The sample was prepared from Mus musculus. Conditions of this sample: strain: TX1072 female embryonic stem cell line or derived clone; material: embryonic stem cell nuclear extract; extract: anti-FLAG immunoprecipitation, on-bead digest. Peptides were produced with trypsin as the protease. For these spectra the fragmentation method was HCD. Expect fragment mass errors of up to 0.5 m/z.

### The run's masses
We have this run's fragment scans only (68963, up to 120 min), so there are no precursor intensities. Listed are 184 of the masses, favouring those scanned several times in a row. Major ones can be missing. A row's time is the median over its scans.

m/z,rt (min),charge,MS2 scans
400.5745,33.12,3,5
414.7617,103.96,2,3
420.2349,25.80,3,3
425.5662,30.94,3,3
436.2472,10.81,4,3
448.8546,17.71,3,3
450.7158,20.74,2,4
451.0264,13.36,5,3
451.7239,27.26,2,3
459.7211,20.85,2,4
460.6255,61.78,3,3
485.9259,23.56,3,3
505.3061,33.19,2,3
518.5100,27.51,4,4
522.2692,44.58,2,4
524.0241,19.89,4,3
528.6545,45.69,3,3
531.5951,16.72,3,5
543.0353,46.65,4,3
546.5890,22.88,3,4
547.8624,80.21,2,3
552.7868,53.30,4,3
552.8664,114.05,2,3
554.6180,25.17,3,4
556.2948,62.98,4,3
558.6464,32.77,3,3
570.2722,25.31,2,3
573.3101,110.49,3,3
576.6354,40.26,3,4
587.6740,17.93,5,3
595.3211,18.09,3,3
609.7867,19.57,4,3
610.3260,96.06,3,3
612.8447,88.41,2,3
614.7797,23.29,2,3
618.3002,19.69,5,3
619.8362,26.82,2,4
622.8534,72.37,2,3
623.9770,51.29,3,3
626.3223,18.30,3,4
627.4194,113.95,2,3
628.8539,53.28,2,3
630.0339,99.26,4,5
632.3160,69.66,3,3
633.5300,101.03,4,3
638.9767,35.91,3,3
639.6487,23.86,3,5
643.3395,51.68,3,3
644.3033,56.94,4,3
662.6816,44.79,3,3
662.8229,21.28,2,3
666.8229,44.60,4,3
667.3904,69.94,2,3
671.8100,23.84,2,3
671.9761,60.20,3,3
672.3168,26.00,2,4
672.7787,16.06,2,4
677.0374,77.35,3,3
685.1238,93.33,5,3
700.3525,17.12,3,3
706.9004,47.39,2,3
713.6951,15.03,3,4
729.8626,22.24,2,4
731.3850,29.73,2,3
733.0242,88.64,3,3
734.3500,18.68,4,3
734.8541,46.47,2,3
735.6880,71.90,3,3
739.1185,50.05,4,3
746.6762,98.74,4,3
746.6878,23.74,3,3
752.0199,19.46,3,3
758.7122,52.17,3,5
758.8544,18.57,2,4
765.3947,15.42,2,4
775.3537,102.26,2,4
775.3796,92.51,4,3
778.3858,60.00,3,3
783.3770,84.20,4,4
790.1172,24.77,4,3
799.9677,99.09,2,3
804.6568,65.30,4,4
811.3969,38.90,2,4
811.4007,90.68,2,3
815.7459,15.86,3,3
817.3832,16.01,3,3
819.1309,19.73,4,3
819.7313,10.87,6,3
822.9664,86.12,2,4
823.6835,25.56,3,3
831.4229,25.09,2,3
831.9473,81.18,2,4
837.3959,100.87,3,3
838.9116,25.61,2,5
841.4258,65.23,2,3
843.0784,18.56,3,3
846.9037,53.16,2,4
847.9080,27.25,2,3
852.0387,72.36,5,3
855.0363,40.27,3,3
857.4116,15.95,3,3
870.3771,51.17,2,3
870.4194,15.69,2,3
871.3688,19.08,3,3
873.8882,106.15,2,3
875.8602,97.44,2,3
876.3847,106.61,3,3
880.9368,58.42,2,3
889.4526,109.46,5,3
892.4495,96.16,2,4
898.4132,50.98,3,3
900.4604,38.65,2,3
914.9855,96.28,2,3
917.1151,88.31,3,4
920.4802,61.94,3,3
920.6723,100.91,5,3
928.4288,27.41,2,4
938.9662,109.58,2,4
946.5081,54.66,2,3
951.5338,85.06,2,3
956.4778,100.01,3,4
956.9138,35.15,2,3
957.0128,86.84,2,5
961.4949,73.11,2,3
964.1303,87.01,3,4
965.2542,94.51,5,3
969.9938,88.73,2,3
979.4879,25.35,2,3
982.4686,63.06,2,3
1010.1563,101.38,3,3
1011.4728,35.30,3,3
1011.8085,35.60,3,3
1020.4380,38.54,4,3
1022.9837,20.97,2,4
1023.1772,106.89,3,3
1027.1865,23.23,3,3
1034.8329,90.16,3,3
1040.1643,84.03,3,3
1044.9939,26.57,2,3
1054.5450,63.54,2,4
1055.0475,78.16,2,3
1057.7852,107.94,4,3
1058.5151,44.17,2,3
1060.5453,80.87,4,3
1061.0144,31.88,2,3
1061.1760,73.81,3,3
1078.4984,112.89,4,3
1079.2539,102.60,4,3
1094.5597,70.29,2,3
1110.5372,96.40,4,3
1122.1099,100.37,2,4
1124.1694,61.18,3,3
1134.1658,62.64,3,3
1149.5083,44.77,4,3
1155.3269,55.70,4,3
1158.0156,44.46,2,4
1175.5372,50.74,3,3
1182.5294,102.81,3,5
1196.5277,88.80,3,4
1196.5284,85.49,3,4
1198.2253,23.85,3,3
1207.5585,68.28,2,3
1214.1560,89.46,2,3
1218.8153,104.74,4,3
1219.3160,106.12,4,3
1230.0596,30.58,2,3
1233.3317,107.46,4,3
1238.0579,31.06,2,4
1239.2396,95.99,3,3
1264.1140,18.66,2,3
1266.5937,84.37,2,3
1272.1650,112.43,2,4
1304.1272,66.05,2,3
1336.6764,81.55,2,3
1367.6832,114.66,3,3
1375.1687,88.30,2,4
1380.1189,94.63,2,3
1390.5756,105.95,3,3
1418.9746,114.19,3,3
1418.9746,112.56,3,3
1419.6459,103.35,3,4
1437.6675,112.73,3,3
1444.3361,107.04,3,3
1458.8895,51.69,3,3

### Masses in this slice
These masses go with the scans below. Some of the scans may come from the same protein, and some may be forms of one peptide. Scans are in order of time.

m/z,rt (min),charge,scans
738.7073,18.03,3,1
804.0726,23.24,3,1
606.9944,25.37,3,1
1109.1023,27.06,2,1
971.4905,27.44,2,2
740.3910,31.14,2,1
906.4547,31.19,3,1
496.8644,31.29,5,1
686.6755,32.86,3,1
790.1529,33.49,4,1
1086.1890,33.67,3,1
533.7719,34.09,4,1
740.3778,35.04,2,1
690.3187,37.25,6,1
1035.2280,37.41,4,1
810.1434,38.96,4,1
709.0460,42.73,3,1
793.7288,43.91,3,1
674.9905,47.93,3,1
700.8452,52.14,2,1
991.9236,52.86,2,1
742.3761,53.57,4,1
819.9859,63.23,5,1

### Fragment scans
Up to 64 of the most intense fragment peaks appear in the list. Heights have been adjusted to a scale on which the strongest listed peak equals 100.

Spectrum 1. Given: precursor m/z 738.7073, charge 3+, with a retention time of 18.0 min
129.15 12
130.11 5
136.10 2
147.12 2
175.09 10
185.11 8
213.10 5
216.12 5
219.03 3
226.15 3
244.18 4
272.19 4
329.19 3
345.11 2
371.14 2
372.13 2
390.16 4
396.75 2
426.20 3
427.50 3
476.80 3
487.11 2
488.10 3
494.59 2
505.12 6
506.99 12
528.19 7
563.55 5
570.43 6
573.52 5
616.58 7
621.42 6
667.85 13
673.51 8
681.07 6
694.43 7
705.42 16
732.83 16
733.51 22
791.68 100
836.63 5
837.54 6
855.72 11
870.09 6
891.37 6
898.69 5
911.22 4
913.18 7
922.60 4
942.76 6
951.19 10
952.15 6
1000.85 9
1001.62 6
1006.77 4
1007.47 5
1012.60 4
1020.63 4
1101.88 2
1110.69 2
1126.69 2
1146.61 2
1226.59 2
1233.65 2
Leading candidate: DCGNDKPPLFDAQVGKPTRR, strong, 90%
Protein: Protein Shroom2 (Shroom2, A2ALU4)
Ion assignments:
- y_1, 175.09
- y_9, 1012.60
- y_9^2+, 506.99
- y_14^2+, 791.68
- y_15^2+, 855.72
- y_16^2+, 913.18
- b_2, 219.03
- b_4, 390.16
- b_5, 505.12
- b_19^2+, 1020.63
- b_5-H2O, 487.11
- b_5-NH3, 488.10
- prec-H2O^3+, 732.83

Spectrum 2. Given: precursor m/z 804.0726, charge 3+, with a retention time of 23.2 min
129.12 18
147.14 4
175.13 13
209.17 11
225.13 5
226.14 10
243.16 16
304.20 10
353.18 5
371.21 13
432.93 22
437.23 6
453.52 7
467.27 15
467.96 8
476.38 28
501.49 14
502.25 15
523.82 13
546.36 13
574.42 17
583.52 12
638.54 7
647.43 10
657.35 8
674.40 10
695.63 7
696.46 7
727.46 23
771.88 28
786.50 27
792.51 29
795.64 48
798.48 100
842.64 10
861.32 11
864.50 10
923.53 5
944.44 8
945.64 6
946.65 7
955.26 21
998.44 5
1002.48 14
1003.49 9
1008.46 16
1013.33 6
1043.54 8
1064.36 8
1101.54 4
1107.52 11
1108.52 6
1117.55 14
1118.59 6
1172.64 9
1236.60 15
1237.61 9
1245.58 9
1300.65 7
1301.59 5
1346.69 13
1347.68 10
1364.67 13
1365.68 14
Leading candidate: QRTPMLHSLTQDGTWRPGNSK, very strong, 99%
Protein: Protein Shroom2 (Shroom2, A2ALU4)
Ion assignments:
- y_1, 147.14
- y_5, 502.25
- y_9, 1002.48
- y_10, 1117.55
- y_11, 1245.58
- y_12, 1346.69
- y_15^2+, 842.64
- y_18^2+, 1013.33
- b_6, 727.46
- b_7, 864.50
- b_7^2+, 432.93
- b_8^2+, 476.38
- b_10^2+, 583.52
- b_11^2+, 647.43
- b_16^2+, 955.26
- y_1-H2O, 129.12
- b_10-H2O^2+, 574.42
- b_11-H2O^2+, 638.54
- a_8, 923.53
- prec-H2O^3+, 798.48
- y_10 iso1, 1118.59
- y_12 iso1, 1347.68

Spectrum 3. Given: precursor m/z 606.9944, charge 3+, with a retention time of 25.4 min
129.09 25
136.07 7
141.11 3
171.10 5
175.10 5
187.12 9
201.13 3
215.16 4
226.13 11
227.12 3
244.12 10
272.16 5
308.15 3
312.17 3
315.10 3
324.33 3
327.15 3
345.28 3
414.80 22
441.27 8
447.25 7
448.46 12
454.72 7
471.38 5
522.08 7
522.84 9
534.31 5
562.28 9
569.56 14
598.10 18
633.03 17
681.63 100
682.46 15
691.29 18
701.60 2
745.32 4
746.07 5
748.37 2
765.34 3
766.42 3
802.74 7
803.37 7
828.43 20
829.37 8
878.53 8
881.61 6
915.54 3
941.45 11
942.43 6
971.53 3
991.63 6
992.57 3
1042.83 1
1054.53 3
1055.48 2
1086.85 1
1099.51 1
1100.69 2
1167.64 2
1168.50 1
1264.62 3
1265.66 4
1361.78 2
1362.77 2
Leading candidate: LTDKPPLLIHEDNSAR, very strong, 99%
Protein: Protein Shroom2 (Shroom2, A2ALU4)
Ion assignments:
- y_1, 175.10
- y_4, 447.25
- y_5, 562.28
- y_6, 691.29
- y_7, 828.43
- y_7^2+, 414.80
- y_8, 941.45
- y_8^2+, 471.38
- y_9, 1054.53
- y_10, 1167.64
- y_11, 1264.62
- y_11^2+, 633.03
- y_12, 1361.78
- y_12^2+, 681.63
- y_15^3+, 569.56
- b_2, 215.16
- b_7, 765.34
- b_8, 878.53
- b_9, 991.63
- b_3-H2O, 312.17
- b_4-NH3, 441.27
- b_7-NH3, 748.37
- a_2, 187.12
- y_7 iso1, 829.37
- y_8 iso1, 942.43
- b_9 iso1, 992.57
- y_9 iso1, 1055.48
- y_10 iso1, 1168.50
- y_12 iso1, 1362.77

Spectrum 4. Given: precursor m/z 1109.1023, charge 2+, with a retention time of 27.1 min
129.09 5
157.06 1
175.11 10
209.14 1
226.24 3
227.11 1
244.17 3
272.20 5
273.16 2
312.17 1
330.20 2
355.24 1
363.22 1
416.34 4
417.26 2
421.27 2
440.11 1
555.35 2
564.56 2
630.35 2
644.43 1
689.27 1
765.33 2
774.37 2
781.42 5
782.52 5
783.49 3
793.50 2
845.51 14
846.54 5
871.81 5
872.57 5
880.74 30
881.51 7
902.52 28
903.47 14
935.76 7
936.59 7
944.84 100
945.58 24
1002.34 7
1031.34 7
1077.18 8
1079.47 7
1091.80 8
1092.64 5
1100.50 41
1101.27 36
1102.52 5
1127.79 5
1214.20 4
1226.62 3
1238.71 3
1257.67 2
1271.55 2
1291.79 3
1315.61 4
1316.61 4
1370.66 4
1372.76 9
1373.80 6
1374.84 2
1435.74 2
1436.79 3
Against scan 3, this peptide measures about 398.23 Da heavier. Recurring here: that scan's y_1. Moved by the same mass, divided by the ion's charge: that scan's y_4 to 845.51 (y_7 here), y_7 to 1226.62 (y_10 here), y_12^2+ to 880.74 (y_15^2+ here).
Leading candidate: LTDKPPLLIHEDNSARIER, very strong, 99%
Protein: Protein Shroom2 (Shroom2, A2ALU4)
Ion assignments:
- y_1, 175.11
- y_5, 644.43
- y_7, 845.51
- y_10, 1226.62
- y_15^2+, 880.74
- y_16^2+, 944.84
- y_17^2+, 1002.34
- b_3, 330.20
- b_11, 1257.67
- b_12, 1372.76
- y_12-NH3, 1435.74
- b_3-H2O, 312.17
- prec-H2O^2+, 1100.50
- y_7 iso1, 846.54
- b_12 iso1, 1373.80

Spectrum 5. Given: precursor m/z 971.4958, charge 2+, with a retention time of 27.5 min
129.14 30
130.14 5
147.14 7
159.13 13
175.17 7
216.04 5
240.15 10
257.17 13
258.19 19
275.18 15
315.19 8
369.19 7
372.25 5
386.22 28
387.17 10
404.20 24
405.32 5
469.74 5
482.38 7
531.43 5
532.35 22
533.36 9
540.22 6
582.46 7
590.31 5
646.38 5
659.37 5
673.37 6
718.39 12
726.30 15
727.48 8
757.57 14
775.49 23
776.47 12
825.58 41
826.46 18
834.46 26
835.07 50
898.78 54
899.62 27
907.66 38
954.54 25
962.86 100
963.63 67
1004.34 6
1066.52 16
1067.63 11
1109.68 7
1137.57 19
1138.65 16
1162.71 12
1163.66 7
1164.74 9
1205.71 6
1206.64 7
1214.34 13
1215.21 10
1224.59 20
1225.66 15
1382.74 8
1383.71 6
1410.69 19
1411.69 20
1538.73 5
Leading candidate: RLGTFAEYQASWKEQK, very strong, 99%
Protein: Protein Shroom2 (Shroom2, A2ALU4)
Ion assignments:
- y_1, 147.14
- y_2, 275.18
- y_3, 404.20
- y_4, 532.35
- y_5, 718.39
- b_6, 646.38
- b_7, 775.49
- b_8^2+, 469.74
- b_9, 1066.52
- b_10, 1137.57
- b_11, 1224.59
- b_12, 1410.69
- b_13, 1538.73
- b_14^2+, 834.46
- b_15^2+, 898.78
- y_2-H2O, 257.17
- y_2-NH3, 258.19
- y_3-H2O, 386.22
- b_11-H2O, 1206.64
- b_14-H2O^2+, 825.58
- a_1 or y_1-H2O, 129.14
- prec-H2O^2+, 962.86
- immonium W, 159.13
- y_3 iso1, 405.32
- y_4 iso1, 533.36
- b_7 iso1, 776.47
- b_9 iso1, 1067.63
- b_10 iso1, 1138.65
- b_11 iso1, 1225.66
- b_12 iso1, 1411.69

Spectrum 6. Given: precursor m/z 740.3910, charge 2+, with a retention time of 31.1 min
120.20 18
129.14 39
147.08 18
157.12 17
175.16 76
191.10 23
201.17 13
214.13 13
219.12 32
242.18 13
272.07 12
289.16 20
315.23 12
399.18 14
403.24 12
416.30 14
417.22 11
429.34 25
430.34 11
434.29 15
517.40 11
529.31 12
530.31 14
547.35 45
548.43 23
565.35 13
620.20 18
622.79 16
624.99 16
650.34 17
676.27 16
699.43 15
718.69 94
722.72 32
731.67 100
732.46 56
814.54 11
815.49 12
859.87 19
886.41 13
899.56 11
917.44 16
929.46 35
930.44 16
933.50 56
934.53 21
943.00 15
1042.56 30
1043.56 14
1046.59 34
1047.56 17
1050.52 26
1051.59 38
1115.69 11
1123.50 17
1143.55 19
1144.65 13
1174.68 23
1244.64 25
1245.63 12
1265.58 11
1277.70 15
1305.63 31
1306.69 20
Leading candidate: FATTLRNEIQMR, very strong, 99%
Protein: Protein Shroom2 (Shroom2, A2ALU4)
Ion assignments:
- y_1, 175.16
- y_3, 434.29
- y_4, 547.35
- y_5, 676.27
- b_2, 219.12
- b_8, 933.50
- b_9, 1046.59
- b_10, 1174.68
- b_11, 1305.63
- y_1-H2O, 157.12
- y_2-NH3, 289.16
- y_3-H2O, 416.30
- y_4-H2O, 529.31
- y_7-NH3, 929.46
- y_8-NH3, 1042.56
- y_10-NH3, 1244.64
- b_2-H2O, 201.17
- b_4-H2O, 403.24
- a_2, 191.10
- a_11, 1277.70
- y_4-NH3 or y_8^2+, 530.31
- prec-H2O^2+, 731.67
- y_7-NH3 iso1, 930.44
- b_8 iso1, 934.53
- y_8-NH3 iso1, 1043.56
- b_9 iso1, 1047.56
- y_10-NH3 iso1, 1245.63
- b_11 iso1, 1306.69

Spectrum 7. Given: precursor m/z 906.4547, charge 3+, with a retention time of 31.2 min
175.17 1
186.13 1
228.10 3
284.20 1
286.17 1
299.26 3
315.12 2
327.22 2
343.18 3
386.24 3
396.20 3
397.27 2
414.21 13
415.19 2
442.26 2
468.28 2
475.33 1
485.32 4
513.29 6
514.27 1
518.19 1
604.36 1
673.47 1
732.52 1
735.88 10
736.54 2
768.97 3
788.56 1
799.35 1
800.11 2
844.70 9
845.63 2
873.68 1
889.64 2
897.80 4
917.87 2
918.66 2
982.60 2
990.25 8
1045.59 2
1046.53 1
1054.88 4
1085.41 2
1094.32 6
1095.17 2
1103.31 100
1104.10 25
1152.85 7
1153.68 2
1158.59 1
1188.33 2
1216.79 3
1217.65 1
Leading candidate: ADVGAVPEGSFPSTYKEHLKEAQTR, very strong, 99%
Protein: Protein Shroom2 (Shroom2, A2ALU4)
Ion assignments:
- y_15^2+, 917.87
- y_17^2+, 990.25
- y_18^2+, 1054.88
- y_19^2+, 1103.31
- y_19^3+, 735.88
- y_20^2+, 1152.85
- y_20^3+, 768.97
- y_22^2+, 1216.79
- b_4, 343.18
- b_5, 414.21
- b_6, 513.29
- b_5-H2O, 396.20
- a_6, 485.32
- y_14^2+ or y_23^3+, 844.70
- b_5 iso1, 415.19
- b_6 iso1, 514.27

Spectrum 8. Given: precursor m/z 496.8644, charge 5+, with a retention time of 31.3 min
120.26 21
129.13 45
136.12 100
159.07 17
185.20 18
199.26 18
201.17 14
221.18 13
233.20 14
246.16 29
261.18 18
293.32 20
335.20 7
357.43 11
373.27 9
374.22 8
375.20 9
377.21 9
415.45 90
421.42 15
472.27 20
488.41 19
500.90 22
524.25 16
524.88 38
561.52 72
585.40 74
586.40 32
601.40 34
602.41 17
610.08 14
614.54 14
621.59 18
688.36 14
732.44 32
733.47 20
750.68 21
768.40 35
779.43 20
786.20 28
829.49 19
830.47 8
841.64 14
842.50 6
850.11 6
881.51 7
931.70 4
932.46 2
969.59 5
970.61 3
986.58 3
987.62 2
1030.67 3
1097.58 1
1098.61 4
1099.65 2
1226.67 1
Leading candidate: LGTFAEYQASWKEQKKPLEAR, very strong, 99%
Protein: Protein Shroom2 (Shroom2, A2ALU4)
Ion assignments:
- y_2, 246.16
- y_3, 375.20
- y_4, 488.41
- y_5, 585.40
- y_5^2+, 293.32
- y_7, 841.64
- y_7^2+, 421.42
- y_8, 969.59
- y_9, 1098.61
- y_10, 1226.67
- y_12^2+, 750.68
- y_12^3+, 500.90
- y_13^2+, 786.20
- y_14^2+, 850.11
- y_15^2+, 931.70
- y_15^3+, 621.59
- y_17^3+, 688.36
- b_5-H2O, 472.27
- b_6-H2O, 601.40
- immonium F, 120.26
- immonium Y, 136.12
- immonium W, 159.07
- y_5 iso1, 586.40
- b_6-H2O iso1, 602.41
- y_7 iso1, 842.50
- y_8 iso1, 970.61
- y_9 iso1, 1099.65

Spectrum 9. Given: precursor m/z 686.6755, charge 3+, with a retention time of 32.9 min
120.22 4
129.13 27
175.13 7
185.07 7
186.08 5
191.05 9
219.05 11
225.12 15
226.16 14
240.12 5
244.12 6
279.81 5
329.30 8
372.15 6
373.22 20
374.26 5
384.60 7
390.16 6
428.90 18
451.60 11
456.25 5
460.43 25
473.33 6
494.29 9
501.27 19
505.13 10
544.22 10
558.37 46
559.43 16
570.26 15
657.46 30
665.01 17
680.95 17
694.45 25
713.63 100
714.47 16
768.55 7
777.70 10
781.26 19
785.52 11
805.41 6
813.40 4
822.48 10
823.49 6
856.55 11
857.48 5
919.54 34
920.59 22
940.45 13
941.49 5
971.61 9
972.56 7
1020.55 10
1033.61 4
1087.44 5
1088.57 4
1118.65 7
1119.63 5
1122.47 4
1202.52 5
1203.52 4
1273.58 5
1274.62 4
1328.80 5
Compared with scan 1, the neutral mass is about 156.10 Da lighter. Recurring here: scan 1's b_2, b_4, b_5 and y_1. Shifted by that mass, divided by the ion's charge: that scan's y_9 to 856.55 (y_8 here), y_9^2+ to 428.90 (y_8^2+ here), y_14^2+ to 713.63 (y_13^2+ here), y_15^2+ to 777.70 (y_14^2+ here).
Leading candidate: DCGNDKPPLFDAQVGKPTR, very strong, 99%
Protein: Protein Shroom2 (Shroom2, A2ALU4)
Ion assignments:
- y_1, 175.13
- y_3, 373.22
- y_4, 501.27
- y_5, 558.37
- y_5^2+, 279.81
- y_6, 657.46
- y_6^2+, 329.30
- y_7, 785.52
- y_8, 856.55
- y_8^2+, 428.90
- y_9, 971.61
- y_10, 1118.65
- y_12, 1328.80
- y_12^2+, 665.01
- y_13^2+, 713.63
- y_14^2+, 777.70
- b_2, 219.05
- b_4, 390.16
- b_5, 505.13
- b_9, 940.45
- b_10, 1087.44
- b_10^2+, 544.22
- b_11, 1202.52
- b_12, 1273.58
- b_4-H2O, 372.15
- a_2, 191.05
- prec-H2O^3+, 680.95
- immonium F, 120.22
- y_3 iso1, 374.26
- y_5 iso1, 559.43
- y_8 iso1, 857.48
- b_9 iso1, 941.49
- y_9 iso1, 972.56
- y_10 iso1, 1119.63
- b_11 iso1, 1203.52
- b_12 iso1, 1274.62

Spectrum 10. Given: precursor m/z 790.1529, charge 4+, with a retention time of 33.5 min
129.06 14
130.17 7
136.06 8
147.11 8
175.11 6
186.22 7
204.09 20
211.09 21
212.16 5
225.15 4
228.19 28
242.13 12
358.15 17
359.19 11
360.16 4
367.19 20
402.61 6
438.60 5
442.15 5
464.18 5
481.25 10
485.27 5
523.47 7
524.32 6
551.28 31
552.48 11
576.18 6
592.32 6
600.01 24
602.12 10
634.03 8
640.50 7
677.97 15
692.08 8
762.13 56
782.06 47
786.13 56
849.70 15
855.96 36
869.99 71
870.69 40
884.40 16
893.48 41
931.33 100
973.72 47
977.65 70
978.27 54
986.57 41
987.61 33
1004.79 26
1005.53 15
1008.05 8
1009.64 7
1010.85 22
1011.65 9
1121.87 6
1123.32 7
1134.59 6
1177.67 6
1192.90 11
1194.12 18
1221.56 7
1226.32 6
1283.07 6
Leading candidate: ARPPEPRPPSTPAPPVRDSCSSPPSLNYGK, strong, 90%
Protein: Protein Shroom2 (Shroom2, A2ALU4)
Ion assignments:
- y_1, 147.11
- y_2, 204.09
- y_3, 367.19
- y_4, 481.25
- y_19^2+, 986.57
- y_23^2+, 1177.67
- y_25^3+, 869.99
- b_2, 228.19
- b_5, 551.28
- b_22^3+, 762.13
- b_27^3+, 931.33
- b_29^3+, 1004.79
- y_1-H2O, 129.06
- y_2-H2O, 186.22
- y_4-NH3, 464.18
- y_11-H2O, 1134.59
- y_12-H2O, 1221.56
- b_2-NH3, 211.09
- b_8-NH3, 884.40
- y_17^3+ or b_17^3+, 602.12
- b_13^2+ or y_13^2+, 677.97
- y_28^3+ or y_19-H2O^2+, 977.65
- immonium Y, 136.06

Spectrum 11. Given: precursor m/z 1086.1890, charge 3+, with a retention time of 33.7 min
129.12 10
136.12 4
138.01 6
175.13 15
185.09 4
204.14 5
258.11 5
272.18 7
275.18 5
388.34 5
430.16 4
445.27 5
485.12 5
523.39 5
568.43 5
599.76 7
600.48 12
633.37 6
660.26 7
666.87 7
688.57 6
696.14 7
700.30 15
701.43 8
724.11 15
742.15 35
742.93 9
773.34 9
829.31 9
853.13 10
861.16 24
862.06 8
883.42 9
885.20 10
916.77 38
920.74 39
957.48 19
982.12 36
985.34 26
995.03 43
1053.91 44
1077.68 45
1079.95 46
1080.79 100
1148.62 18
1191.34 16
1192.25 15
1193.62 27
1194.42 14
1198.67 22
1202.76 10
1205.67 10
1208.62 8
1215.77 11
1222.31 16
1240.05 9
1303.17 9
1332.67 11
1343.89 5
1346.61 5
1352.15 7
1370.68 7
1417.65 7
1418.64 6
Leading candidate: SSGRYHSADDILDAGLDQ[Deamidated]QQRPQYIHER, very weak, 20% or SSGRYHSADDILDAGLDQQQ[Deamidated]RPQYIHER, very weak, 20% or SSGRYHSADDILDAGLDQQ[Deamidated]QRPQYIHER, very weak, 20% or SSGRYHSADDILDAGLDQQQRPQ[Deamidated]YIHER, very weak, 15%
Protein: Protein Shroom2 (Shroom2, A2ALU4), if the peptide is right
Ion assignments, assuming the first:
- y_14^2+, 885.20
- y_15^2+, 920.74
- y_19^2+, 1148.62
- y_24^3+, 957.48
- b_13, 1417.65
- b_15^2+, 773.34
- b_20^2+, 1079.95
- b_24^2+, 1352.15
- b_26^3+, 985.34
- y_9-H2O, 1208.62
- b_8-NH3, 829.31
- a_3, 204.14
- a_6, 660.26
- y_1 or b_2, 175.13
- y_5-NH3 or b_13-H2O^2+, 700.30
- immonium Y, 136.12
- b_13 iso1, 1418.64

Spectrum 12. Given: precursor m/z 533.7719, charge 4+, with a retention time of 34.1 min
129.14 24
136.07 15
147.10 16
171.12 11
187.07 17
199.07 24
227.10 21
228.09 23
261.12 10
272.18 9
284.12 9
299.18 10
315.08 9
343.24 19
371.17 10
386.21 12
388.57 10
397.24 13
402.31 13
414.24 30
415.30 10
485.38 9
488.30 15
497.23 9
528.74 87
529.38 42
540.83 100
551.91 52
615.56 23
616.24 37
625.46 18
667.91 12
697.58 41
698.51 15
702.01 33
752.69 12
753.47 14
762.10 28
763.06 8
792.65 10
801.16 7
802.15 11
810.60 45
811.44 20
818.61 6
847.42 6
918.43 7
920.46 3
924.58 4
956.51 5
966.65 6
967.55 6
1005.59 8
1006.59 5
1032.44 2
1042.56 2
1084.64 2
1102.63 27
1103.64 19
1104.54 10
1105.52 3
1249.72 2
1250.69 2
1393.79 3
Against scan 7, this peptide measures about 585.28 Da lighter. Shared peaks include that scan's b_4 and b_5. Moved by the same mass, divided by the ion's charge: that scan's y_15^2+ to 625.46 (y_10^2+ here), y_17^2+ to 697.58 (y_12^2+ here), y_18^2+ to 762.10 (y_13^2+ here), y_19^2+ to 810.60 (y_14^2+ here), y_19^3+ to 540.83 (y_14^3+ here).
Leading candidate: ADVGAVPEGSFPSTYKEHLK, very strong, 99%
Protein: Protein Shroom2 (Shroom2, A2ALU4)
Ion assignments:
- y_1, 147.10
- y_3, 397.24
- y_7, 918.43
- y_8, 1005.59
- y_9, 1102.63
- y_9^2+, 551.91
- y_10, 1249.72
- y_10^2+, 625.46
- y_12, 1393.79
- y_12^2+, 697.58
- y_13^2+, 762.10
- y_14^2+, 810.60
- y_14^3+, 540.83
- b_2, 187.07
- b_4, 343.24
- b_5, 414.24
- y_1-H2O, 129.14
- y_9-H2O, 1084.64
- a_5, 386.21
- y_17^3+ or y_10-H2O^2+, 616.24
- prec-H2O^4+, 529.38
- immonium Y, 136.07
- b_5 iso1, 415.30
- y_8 iso1, 1006.59
- y_9 iso1, 1103.64
- y_10 iso1, 1250.69

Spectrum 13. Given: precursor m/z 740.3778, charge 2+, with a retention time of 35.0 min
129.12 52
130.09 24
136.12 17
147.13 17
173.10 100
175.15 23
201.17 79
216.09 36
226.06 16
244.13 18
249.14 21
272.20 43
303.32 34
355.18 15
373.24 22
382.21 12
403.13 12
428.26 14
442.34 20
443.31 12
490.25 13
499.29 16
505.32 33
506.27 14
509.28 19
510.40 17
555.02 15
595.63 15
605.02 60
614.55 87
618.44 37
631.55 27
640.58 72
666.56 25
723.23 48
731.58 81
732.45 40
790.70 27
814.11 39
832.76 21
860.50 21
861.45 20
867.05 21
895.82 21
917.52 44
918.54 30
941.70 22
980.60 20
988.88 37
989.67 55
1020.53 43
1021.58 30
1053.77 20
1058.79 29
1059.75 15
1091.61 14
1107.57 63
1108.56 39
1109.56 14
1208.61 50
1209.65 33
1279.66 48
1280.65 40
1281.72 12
Leading candidate: SLATSCGEILSDRK, very strong, 99%
Protein: Protein Shroom2 (Shroom2, A2ALU4)
Ion assignments:
- y_1, 147.13
- y_2, 303.32
- y_4, 505.32
- y_5, 618.44
- y_7, 860.50
- y_8, 917.52
- y_9, 1020.53
- y_10, 1107.57
- y_11, 1208.61
- y_11^2+, 605.02
- y_12, 1279.66
- y_12^2+, 640.58
- b_2, 201.17
- b_3, 272.20
- b_4, 373.24
- y_1-H2O, 129.12
- b_4-H2O, 355.18
- b_5-H2O, 442.34
- a_2, 173.10
- a_3, 244.13
- prec-H2O^2+, 731.58
- y_4 iso1, 506.27
- y_8 iso1, 918.54
- y_9 iso1, 1021.58
- y_10 iso1, 1108.56
- y_11 iso1, 1209.65
- y_12 iso1, 1280.65

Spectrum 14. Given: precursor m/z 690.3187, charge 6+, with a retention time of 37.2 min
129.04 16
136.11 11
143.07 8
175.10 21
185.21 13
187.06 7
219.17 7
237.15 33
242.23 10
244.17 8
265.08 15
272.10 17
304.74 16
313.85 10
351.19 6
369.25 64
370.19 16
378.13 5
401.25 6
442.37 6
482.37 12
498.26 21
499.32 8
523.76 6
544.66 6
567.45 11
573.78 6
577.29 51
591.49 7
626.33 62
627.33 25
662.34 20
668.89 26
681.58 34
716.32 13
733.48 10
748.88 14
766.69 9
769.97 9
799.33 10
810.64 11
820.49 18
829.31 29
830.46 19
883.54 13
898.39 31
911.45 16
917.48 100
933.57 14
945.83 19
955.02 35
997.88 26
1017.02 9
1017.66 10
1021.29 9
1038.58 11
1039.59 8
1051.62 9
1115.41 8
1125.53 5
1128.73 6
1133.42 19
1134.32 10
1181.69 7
Leading candidate: TYLQQHEETPASHEKEGYHQLNAGIEGCCSGIQEPPR, strong, 90%
Protein: Protein Shroom2 (Shroom2, A2ALU4)
Ion assignments:
- y_1, 175.10
- y_2, 272.10
- y_3, 369.25
- y_3^2+, 185.21
- y_4, 498.26
- y_5, 626.33
- y_5^2+, 313.85
- y_8, 883.54
- y_8^2+, 442.37
- y_11^2+, 573.78
- y_21^2+, 1115.41
- b_2, 265.08
- b_3, 378.13
- b_19^2+, 1133.42
- b_23^3+, 898.39
- b_24^3+, 917.48
- b_27^3+, 1017.02
- y_3-H2O, 351.19
- a_2, 237.15
- b_16^2+ or b_25^3+, 955.02
- immonium Y, 136.11
- y_3 iso1, 370.19
- y_4 iso1, 499.32
- y_5 iso1, 627.33

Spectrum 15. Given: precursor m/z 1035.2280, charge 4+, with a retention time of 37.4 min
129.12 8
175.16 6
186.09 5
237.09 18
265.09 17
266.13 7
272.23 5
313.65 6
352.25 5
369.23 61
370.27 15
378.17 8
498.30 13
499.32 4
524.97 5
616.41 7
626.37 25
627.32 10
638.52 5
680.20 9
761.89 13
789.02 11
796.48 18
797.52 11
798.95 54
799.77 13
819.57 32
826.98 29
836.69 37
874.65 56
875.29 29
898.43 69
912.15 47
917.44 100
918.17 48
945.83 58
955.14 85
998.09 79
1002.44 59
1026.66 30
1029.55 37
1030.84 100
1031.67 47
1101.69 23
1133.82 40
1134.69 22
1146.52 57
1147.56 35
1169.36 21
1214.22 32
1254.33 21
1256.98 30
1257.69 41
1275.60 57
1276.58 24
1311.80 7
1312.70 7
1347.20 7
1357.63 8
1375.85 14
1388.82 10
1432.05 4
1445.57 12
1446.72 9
Leading candidate: TYLQQHEETPASHEKEGYHQLNAGIEGCCSGIQEPPR selected as M+1, strong, 85%
Protein: Protein Shroom2 (Shroom2, A2ALU4)
Ion assignments:
- y_1, 175.16
- y_2, 272.23
- y_3, 369.23
- y_4, 498.30
- y_5, 626.37
- y_5^2+, 313.65
- y_7, 796.48
- y_11, 1146.52
- y_12, 1275.60
- y_12^2+, 638.52
- y_13, 1388.82
- y_14, 1445.57
- y_25^3+, 918.17
- b_2, 265.09
- b_3, 378.17
- b_8, 1029.55
- b_13^2+, 761.89
- b_20^3+, 798.95
- b_21^2+, 1254.33
- b_21^3+, 836.69
- b_22^3+, 874.65
- b_23^3+, 898.43
- b_24^3+, 917.44
- b_25^2+, 1432.05
- b_26^3+, 998.09
- b_33^3+, 1214.22
- b_34^3+, 1256.98
- y_3-NH3, 352.25
- b_5-H2O, 616.41
- a_2, 237.09
- a_12, 1357.63
- b_16^2+ or b_25^3+, 955.14
- b_19^2+ or b_31^3+, 1133.82
- prec-H2O^4+, 1030.84
- y_3 iso1, 370.27
- y_4 iso1, 499.32
- y_5 iso1, 627.32
- y_7 iso1, 797.52
- y_11 iso1, 1147.56
- y_12 iso1, 1276.58
- y_14 iso1, 1446.72

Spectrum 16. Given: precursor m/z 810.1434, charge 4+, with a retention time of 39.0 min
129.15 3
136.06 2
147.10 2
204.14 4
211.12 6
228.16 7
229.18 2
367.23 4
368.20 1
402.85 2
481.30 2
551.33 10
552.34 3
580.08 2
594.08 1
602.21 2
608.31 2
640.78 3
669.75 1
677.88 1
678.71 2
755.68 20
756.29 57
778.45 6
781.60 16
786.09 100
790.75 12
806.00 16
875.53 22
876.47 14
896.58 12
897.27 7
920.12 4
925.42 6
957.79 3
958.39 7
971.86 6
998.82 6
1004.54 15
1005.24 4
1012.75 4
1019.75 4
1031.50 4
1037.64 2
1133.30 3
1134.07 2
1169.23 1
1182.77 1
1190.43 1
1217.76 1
Against scan 10, the neutral mass is about 79.96 Da heavier. Recurring here: that scan's b_2, b_5, y_1, y_2, y_3 and y_4. Moved by the same mass, divided by the ion's charge: that scan's y_25^3+ to 896.58.
Leading candidate: ARPPEPRPPSTPAPPVRDSCSS[Phospho]PPSLNYGK, weak, 60% or ARPPEPRPPSTPAPPVRDSCS[Phospho]SPPSLNYGK, very weak, 15% or ARPPEPRPPSTPAPPVRDS[Phospho]CSSPPSLNYGK, very weak, 10% or ARPPEPRPPST[Phospho]PAPPVRDSCSSPPSLNYGK, very weak, 5%
Protein: Protein Shroom2 (Shroom2, A2ALU4)
Ion assignments, assuming the first:
- y_1, 147.10
- y_2, 204.14
- y_3, 367.23
- y_4, 481.30
- y_7, 778.45
- y_8, 875.53
- y_25^3+, 896.58
- y_28^3+, 1004.54
- b_2, 228.16
- b_5, 551.33
- b_7^2+, 402.85
- y_1-H2O, 129.15
- y_10-H3PO4, 1031.50
- b_2-NH3, 211.12
- b_22-H3PO4^2+, 1133.30
- prec-H3PO4^4+, 786.09
- prec-H2O^4+, 806.00
- immonium Y, 136.06
- y_3 iso1, 368.20
- b_5 iso1, 552.34
- y_8 iso1, 876.47

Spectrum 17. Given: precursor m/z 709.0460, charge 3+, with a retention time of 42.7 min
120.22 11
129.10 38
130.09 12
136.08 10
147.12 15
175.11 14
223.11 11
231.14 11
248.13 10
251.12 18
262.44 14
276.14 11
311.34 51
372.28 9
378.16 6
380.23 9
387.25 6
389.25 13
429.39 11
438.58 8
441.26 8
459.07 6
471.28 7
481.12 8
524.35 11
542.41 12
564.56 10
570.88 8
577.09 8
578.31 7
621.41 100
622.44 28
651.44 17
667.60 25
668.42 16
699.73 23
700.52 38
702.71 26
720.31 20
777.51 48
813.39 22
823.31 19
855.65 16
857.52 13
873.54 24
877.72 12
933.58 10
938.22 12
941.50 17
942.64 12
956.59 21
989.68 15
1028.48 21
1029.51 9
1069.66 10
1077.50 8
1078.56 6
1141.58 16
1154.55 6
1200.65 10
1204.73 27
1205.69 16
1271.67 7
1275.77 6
Leading candidate: FCETGLAKAPSSGVGVPHVLR, very strong, 99%
Protein: Protein Shroom2 (Shroom2, A2ALU4)
Ion assignments:
- y_1, 175.11
- y_3, 387.25
- y_4, 524.35
- y_5, 621.41
- y_5^2+, 311.34
- y_7, 777.51
- y_7^2+, 389.25
- y_9, 933.58
- y_12, 1204.73
- y_13, 1275.77
- y_14^2+, 702.71
- y_17^2+, 823.31
- y_18^2+, 873.54
- y_19^2+, 938.22
- y_20^2+, 989.68
- b_2, 251.12
- b_3, 380.23
- b_4, 481.12
- a_2, 223.11
- b_6 or b_20^3+, 651.44
- y_5 iso1, 622.44
- y_12 iso1, 1205.69

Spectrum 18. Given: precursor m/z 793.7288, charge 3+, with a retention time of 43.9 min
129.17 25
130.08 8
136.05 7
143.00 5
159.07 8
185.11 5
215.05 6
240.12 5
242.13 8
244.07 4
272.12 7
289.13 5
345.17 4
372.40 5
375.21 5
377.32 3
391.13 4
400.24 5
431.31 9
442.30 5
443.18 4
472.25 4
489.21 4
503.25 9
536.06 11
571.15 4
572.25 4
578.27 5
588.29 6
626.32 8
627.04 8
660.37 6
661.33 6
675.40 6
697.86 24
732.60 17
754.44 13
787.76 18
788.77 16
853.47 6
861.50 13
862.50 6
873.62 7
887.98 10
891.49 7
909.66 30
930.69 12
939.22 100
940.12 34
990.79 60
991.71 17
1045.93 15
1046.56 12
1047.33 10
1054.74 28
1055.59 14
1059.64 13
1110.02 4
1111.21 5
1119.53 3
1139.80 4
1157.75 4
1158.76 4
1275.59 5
Leading candidate: TGLQCPSNDFKLVDGESGRISR, very strong, 99%
Protein: Protein Shroom2 (Shroom2, A2ALU4)
Ion assignments:
- y_3, 375.21
- y_5, 588.29
- y_6, 675.40
- y_8, 861.50
- y_8^2+, 431.31
- y_13^2+, 732.60
- y_17^2+, 939.22
- y_17^3+, 626.32
- y_18^2+, 990.79
- y_19^2+, 1054.74
- y_20^2+, 1111.21
- y_21^2+, 1139.80
- b_2, 159.07
- b_3, 272.12
- b_4, 400.24
- b_5, 503.25
- b_20^2+, 1059.64
- y_19-H2O^2+ or y_19-NH3^2+, 1045.93
- prec-H2O^3+, 787.76
- y_8 iso1, 862.50

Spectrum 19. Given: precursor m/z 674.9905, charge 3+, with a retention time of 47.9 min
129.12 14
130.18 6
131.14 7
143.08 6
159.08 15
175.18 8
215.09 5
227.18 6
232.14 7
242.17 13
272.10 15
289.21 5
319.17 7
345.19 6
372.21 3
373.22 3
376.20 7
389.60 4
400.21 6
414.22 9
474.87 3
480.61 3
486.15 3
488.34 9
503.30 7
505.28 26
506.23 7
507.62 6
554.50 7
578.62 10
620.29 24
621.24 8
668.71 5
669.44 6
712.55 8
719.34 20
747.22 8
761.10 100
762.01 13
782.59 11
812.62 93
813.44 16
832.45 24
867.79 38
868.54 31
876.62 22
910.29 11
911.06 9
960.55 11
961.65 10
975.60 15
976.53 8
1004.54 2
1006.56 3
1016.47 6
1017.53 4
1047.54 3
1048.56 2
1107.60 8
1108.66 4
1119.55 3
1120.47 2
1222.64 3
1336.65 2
Against scan 18, the neutral mass is about 356.21 Da lighter. Shared peaks include that scan's b_2, b_3, b_4 and b_5. Shifted by that mass, divided by the ion's charge: scan 18's y_5 to 232.14 (y_2 here), y_6 to 319.17 (y_3 here), y_8 to 505.28 (y_5 here), y_13^2+ to 554.50 (y_10^2+ here), y_17^2+ to 761.10 (y_14^2+ here).
Leading candidate: TGLQCPSNDFKLVDGESGR, very strong, 99%
Protein: Protein Shroom2 (Shroom2, A2ALU4)
Ion assignments:
- y_1, 175.18
- y_2, 232.14
- y_3, 319.17
- y_5, 505.28
- y_6, 620.29
- y_7, 719.34
- y_8, 832.45
- y_9, 960.55
- y_10, 1107.60
- y_10^2+, 554.50
- y_11, 1222.64
- y_12, 1336.65
- y_13^2+, 712.55
- y_14^2+, 761.10
- y_15^2+, 812.62
- y_16^2+, 876.62
- b_2, 159.08
- b_3, 272.10
- b_4, 400.21
- b_5, 503.30
- y_2-NH3, 215.09
- b_5-NH3, 486.15
- a_2, 131.14
- a_4, 372.21
- y_16-H2O^2+ or y_16-NH3^2+, 867.79
- y_5 iso1, 506.23
- y_6 iso1, 621.24
- y_10 iso1, 1108.66

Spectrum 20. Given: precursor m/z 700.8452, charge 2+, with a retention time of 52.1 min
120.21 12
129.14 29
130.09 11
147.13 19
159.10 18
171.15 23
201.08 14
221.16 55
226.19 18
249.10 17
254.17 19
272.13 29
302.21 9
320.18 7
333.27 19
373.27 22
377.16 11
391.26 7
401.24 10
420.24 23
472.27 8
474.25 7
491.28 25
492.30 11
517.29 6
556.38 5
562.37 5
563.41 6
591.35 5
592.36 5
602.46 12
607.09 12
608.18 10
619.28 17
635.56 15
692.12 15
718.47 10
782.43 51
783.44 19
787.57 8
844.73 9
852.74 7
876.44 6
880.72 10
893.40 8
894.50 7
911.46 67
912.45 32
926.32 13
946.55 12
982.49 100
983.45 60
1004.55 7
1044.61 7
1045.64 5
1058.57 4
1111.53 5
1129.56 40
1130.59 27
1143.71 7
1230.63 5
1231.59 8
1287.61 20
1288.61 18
Leading candidate: LGTFAEYQASWK, very strong, 99%
Protein: Protein Shroom2 (Shroom2, A2ALU4)
Ion assignments:
- y_1, 147.13
- y_2, 333.27
- y_3, 420.24
- y_4, 491.28
- y_6, 782.43
- y_7, 911.46
- y_8, 982.49
- y_9, 1129.56
- y_10, 1230.63
- y_11, 1287.61
- b_2, 171.15
- b_3, 272.13
- y_1-H2O, 129.14
- y_4-NH3, 474.25
- y_9-H2O, 1111.53
- y_9-H2O^2+, 556.38
- b_3-H2O, 254.17
- b_4-H2O, 401.24
- b_5-H2O, 472.27
- a_4, 391.26
- a_6, 591.35
- b_6 or y_5, 619.28
- prec-H2O^2+, 692.12
- immonium F, 120.21
- immonium W, 159.10
- y_4 iso1, 492.30
- y_6 iso1, 783.44
- y_7 iso1, 912.45
- y_8 iso1, 983.45
- y_9 iso1, 1130.59
- y_11 iso1, 1288.61

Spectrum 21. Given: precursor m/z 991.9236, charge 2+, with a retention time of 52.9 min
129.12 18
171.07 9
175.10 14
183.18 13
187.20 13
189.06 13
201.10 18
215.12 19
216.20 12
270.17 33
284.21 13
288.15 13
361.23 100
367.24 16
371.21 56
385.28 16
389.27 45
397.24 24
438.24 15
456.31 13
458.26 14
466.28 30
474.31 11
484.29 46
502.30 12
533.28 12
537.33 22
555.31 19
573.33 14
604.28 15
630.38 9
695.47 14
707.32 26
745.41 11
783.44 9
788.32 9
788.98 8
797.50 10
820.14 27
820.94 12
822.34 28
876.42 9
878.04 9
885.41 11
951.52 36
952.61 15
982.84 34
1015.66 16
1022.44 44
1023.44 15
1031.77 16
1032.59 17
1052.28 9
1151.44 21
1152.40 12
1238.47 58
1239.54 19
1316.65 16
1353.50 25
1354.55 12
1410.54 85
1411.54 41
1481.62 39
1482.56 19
Leading candidate: STVTLAGDSEAEDCAGDWR, very strong, 99%
Protein: Protein Shroom2 (Shroom2, A2ALU4)
Ion assignments:
- y_1, 175.10
- y_2, 361.23
- y_4, 533.28
- y_5, 604.28
- y_6, 707.32
- y_7, 822.34
- y_8, 951.52
- y_9, 1022.44
- y_10, 1151.44
- y_11, 1238.47
- y_12, 1353.50
- y_13, 1410.54
- y_14, 1481.62
- b_2, 189.06
- b_3, 288.15
- b_4, 389.27
- b_5, 502.30
- b_6, 573.33
- b_7, 630.38
- b_8, 745.41
- b_11, 1032.59
- y_3-H2O, 458.26
- y_15-H2O^2+, 788.98
- b_2-H2O, 171.07
- b_3-H2O, 270.17
- b_4-H2O, 371.21
- b_5-H2O, 484.29
- b_6-H2O, 555.31
- a_5, 474.31
- prec-H2O^2+, 982.84
- y_8 iso1, 952.61
- y_9 iso1, 1023.44
- y_10 iso1, 1152.40
- y_11 iso1, 1239.54
- y_12 iso1, 1354.55
- y_13 iso1, 1411.54
- y_14 iso1, 1482.56

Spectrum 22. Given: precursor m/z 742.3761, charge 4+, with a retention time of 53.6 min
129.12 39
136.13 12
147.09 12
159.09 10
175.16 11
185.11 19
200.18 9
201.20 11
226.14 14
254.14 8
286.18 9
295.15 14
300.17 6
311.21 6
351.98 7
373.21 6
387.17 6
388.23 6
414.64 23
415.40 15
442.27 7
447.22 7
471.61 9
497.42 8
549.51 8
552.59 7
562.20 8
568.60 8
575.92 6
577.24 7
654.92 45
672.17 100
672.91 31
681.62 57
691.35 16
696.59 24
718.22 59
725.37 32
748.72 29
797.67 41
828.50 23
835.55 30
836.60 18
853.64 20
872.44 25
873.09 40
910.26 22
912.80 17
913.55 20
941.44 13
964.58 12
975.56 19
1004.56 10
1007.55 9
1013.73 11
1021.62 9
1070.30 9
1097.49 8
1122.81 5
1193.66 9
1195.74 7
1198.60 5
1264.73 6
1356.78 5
Relative to scan 3, this peptide measures about 1147.51 Da heavier. The peaks in common include that scan's y_1, y_4, y_5, y_6, y_7, y_7^2+, y_8 and y_8^2+.
Leading candidate: SPS[Phospho]PQFAPQKLTDKPPLLIHEDNSAR, strong, 90% or S[Phospho]PSPQFAPQKLTDKPPLLIHEDNSAR, very weak, 5%
Protein: Protein Shroom2 (Shroom2, A2ALU4)
Ion assignments, assuming the first:
- y_1, 175.16
- y_4, 447.22
- y_5, 562.20
- y_6, 691.35
- y_7, 828.50
- y_7^2+, 414.64
- y_8, 941.44
- y_8^2+, 471.61
- y_13^3+, 497.42
- y_15^2+, 853.64
- y_16^2+, 910.26
- y_20^3+, 748.72
- y_21^2+, 1195.74
- y_21^3+, 797.67
- b_2, 185.11
- b_3, 351.98
- b_5, 577.24
- b_18^2+, 1013.73
- b_19^2+, 1070.30
- b_3-H3PO4, 254.14
- b_18-H3PO4^2+, 964.58
- b_18-H2O^2+, 1004.56
- y_12^2+ or b_12^2+, 681.62
- prec-H3PO4^4+, 718.22

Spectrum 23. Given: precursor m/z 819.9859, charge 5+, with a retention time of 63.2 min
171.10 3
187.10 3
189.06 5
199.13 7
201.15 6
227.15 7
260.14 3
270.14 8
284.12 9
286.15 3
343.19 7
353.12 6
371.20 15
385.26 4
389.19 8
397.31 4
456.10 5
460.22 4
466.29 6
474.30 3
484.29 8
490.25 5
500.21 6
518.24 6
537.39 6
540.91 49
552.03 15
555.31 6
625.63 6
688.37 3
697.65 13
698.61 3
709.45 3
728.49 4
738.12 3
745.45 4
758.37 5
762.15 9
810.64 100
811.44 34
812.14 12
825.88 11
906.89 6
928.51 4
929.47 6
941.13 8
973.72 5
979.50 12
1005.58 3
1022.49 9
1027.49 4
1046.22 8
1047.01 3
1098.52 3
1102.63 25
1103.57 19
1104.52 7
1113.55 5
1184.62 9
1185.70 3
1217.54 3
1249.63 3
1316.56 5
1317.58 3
Compared with scan 12, this peptide measures about 1963.83 Da heavier. Recurring here: that scan's y_3, y_8, y_9, y_9^2+, y_10, y_12^2+, y_13^2+ and y_14^2+.
Leading candidate: STVTLAGDSEAEDCAGDWRADVGAVPEGSFPSTYKEHLK, very strong, 98%
Protein: Protein Shroom2 (Shroom2, A2ALU4)
Ion assignments:
- y_3, 397.31
- y_3^2+, 199.13
- y_8, 1005.58
- y_9, 1102.63
- y_9^2+, 552.03
- y_10, 1249.63
- y_12^2+, 697.65
- y_13^2+, 762.15
- y_14^2+, 810.64
- y_22^3+, 825.88
- y_27^3+, 979.50
- b_2, 189.06
- b_4, 389.19
- b_8, 745.45
- b_17^2+, 812.14
- b_2-H2O, 171.10
- b_3-H2O, 270.14
- b_4-H2O, 371.20
- b_5-H2O, 484.29
- b_6-H2O, 555.31
- y_9 iso1, 1103.57

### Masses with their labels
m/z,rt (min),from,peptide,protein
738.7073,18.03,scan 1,DCGNDKPPLFDAQVGKPTRR,Shroom2
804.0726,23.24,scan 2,QRTPMLHSLTQDGTWRPGNSK,Shroom2
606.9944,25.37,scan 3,LTDKPPLLIHEDNSAR,Shroom2
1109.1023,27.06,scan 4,LTDKPPLLIHEDNSARIER,Shroom2
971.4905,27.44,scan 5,RLGTFAEYQASWKEQK,Shroom2
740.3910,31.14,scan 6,FATTLRNEIQMR,Shroom2
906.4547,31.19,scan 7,ADVGAVPEGSFPSTYKEHLKEAQTR,Shroom2
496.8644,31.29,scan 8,LGTFAEYQASWKEQKKPLEAR,Shroom2
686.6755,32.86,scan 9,DCGNDKPPLFDAQVGKPTR,Shroom2
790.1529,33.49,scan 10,ARPPEPRPPSTPAPPVRDSCSSPPSLNYGK,Shroom2
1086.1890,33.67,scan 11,SSGRYHSADDILDAGLDQ[Deamidated]QQRPQYIHER (only a guess),"Shroom2, if the peptide is right"
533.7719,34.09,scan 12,ADVGAVPEGSFPSTYKEHLK,Shroom2
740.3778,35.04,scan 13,SLATSCGEILSDRK,Shroom2
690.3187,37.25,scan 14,TYLQQHEETPASHEKEGYHQLNAGIEGCCSGIQEPPR,Shroom2
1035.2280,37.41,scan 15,TYLQQHEETPASHEKEGYHQLNAGIEGCCSGIQEPPR selected as M+1,Shroom2
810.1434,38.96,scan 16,ARPPEPRPPSTPAPPVRDSCSS[Phospho]PPSLNYGK (site uncertain),Shroom2
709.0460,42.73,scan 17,FCETGLAKAPSSGVGVPHVLR,Shroom2
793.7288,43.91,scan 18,TGLQCPSNDFKLVDGESGRISR,Shroom2
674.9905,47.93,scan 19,TGLQCPSNDFKLVDGESGR,Shroom2
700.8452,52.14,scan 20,LGTFAEYQASWK,Shroom2
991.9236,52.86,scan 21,STVTLAGDSEAEDCAGDWR,Shroom2
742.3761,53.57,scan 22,SPS[Phospho]PQFAPQKLTDKPPLLIHEDNSAR (site uncertain),Shroom2
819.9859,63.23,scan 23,STVTLAGDSEAEDCAGDWRADVGAVPEGSFPSTYKEHLK,Shroom2

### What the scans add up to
- Scans 1, 2, 3, 4, 5, 6, 7, 8, 9, 10, 12, 13, 14, 15, 16, 17, 18, 19, 20, 21, 22 and 23: 20 peptides of Protein Shroom2 (Shroom2, A2ALU4). These scans cover residues 539-575, 582-644, 648-659, 668-711, 761-781, 881-894, 907-928, 1041-1069 and 1144-1173 of its 1481 residues. Scan 11 may belong here too.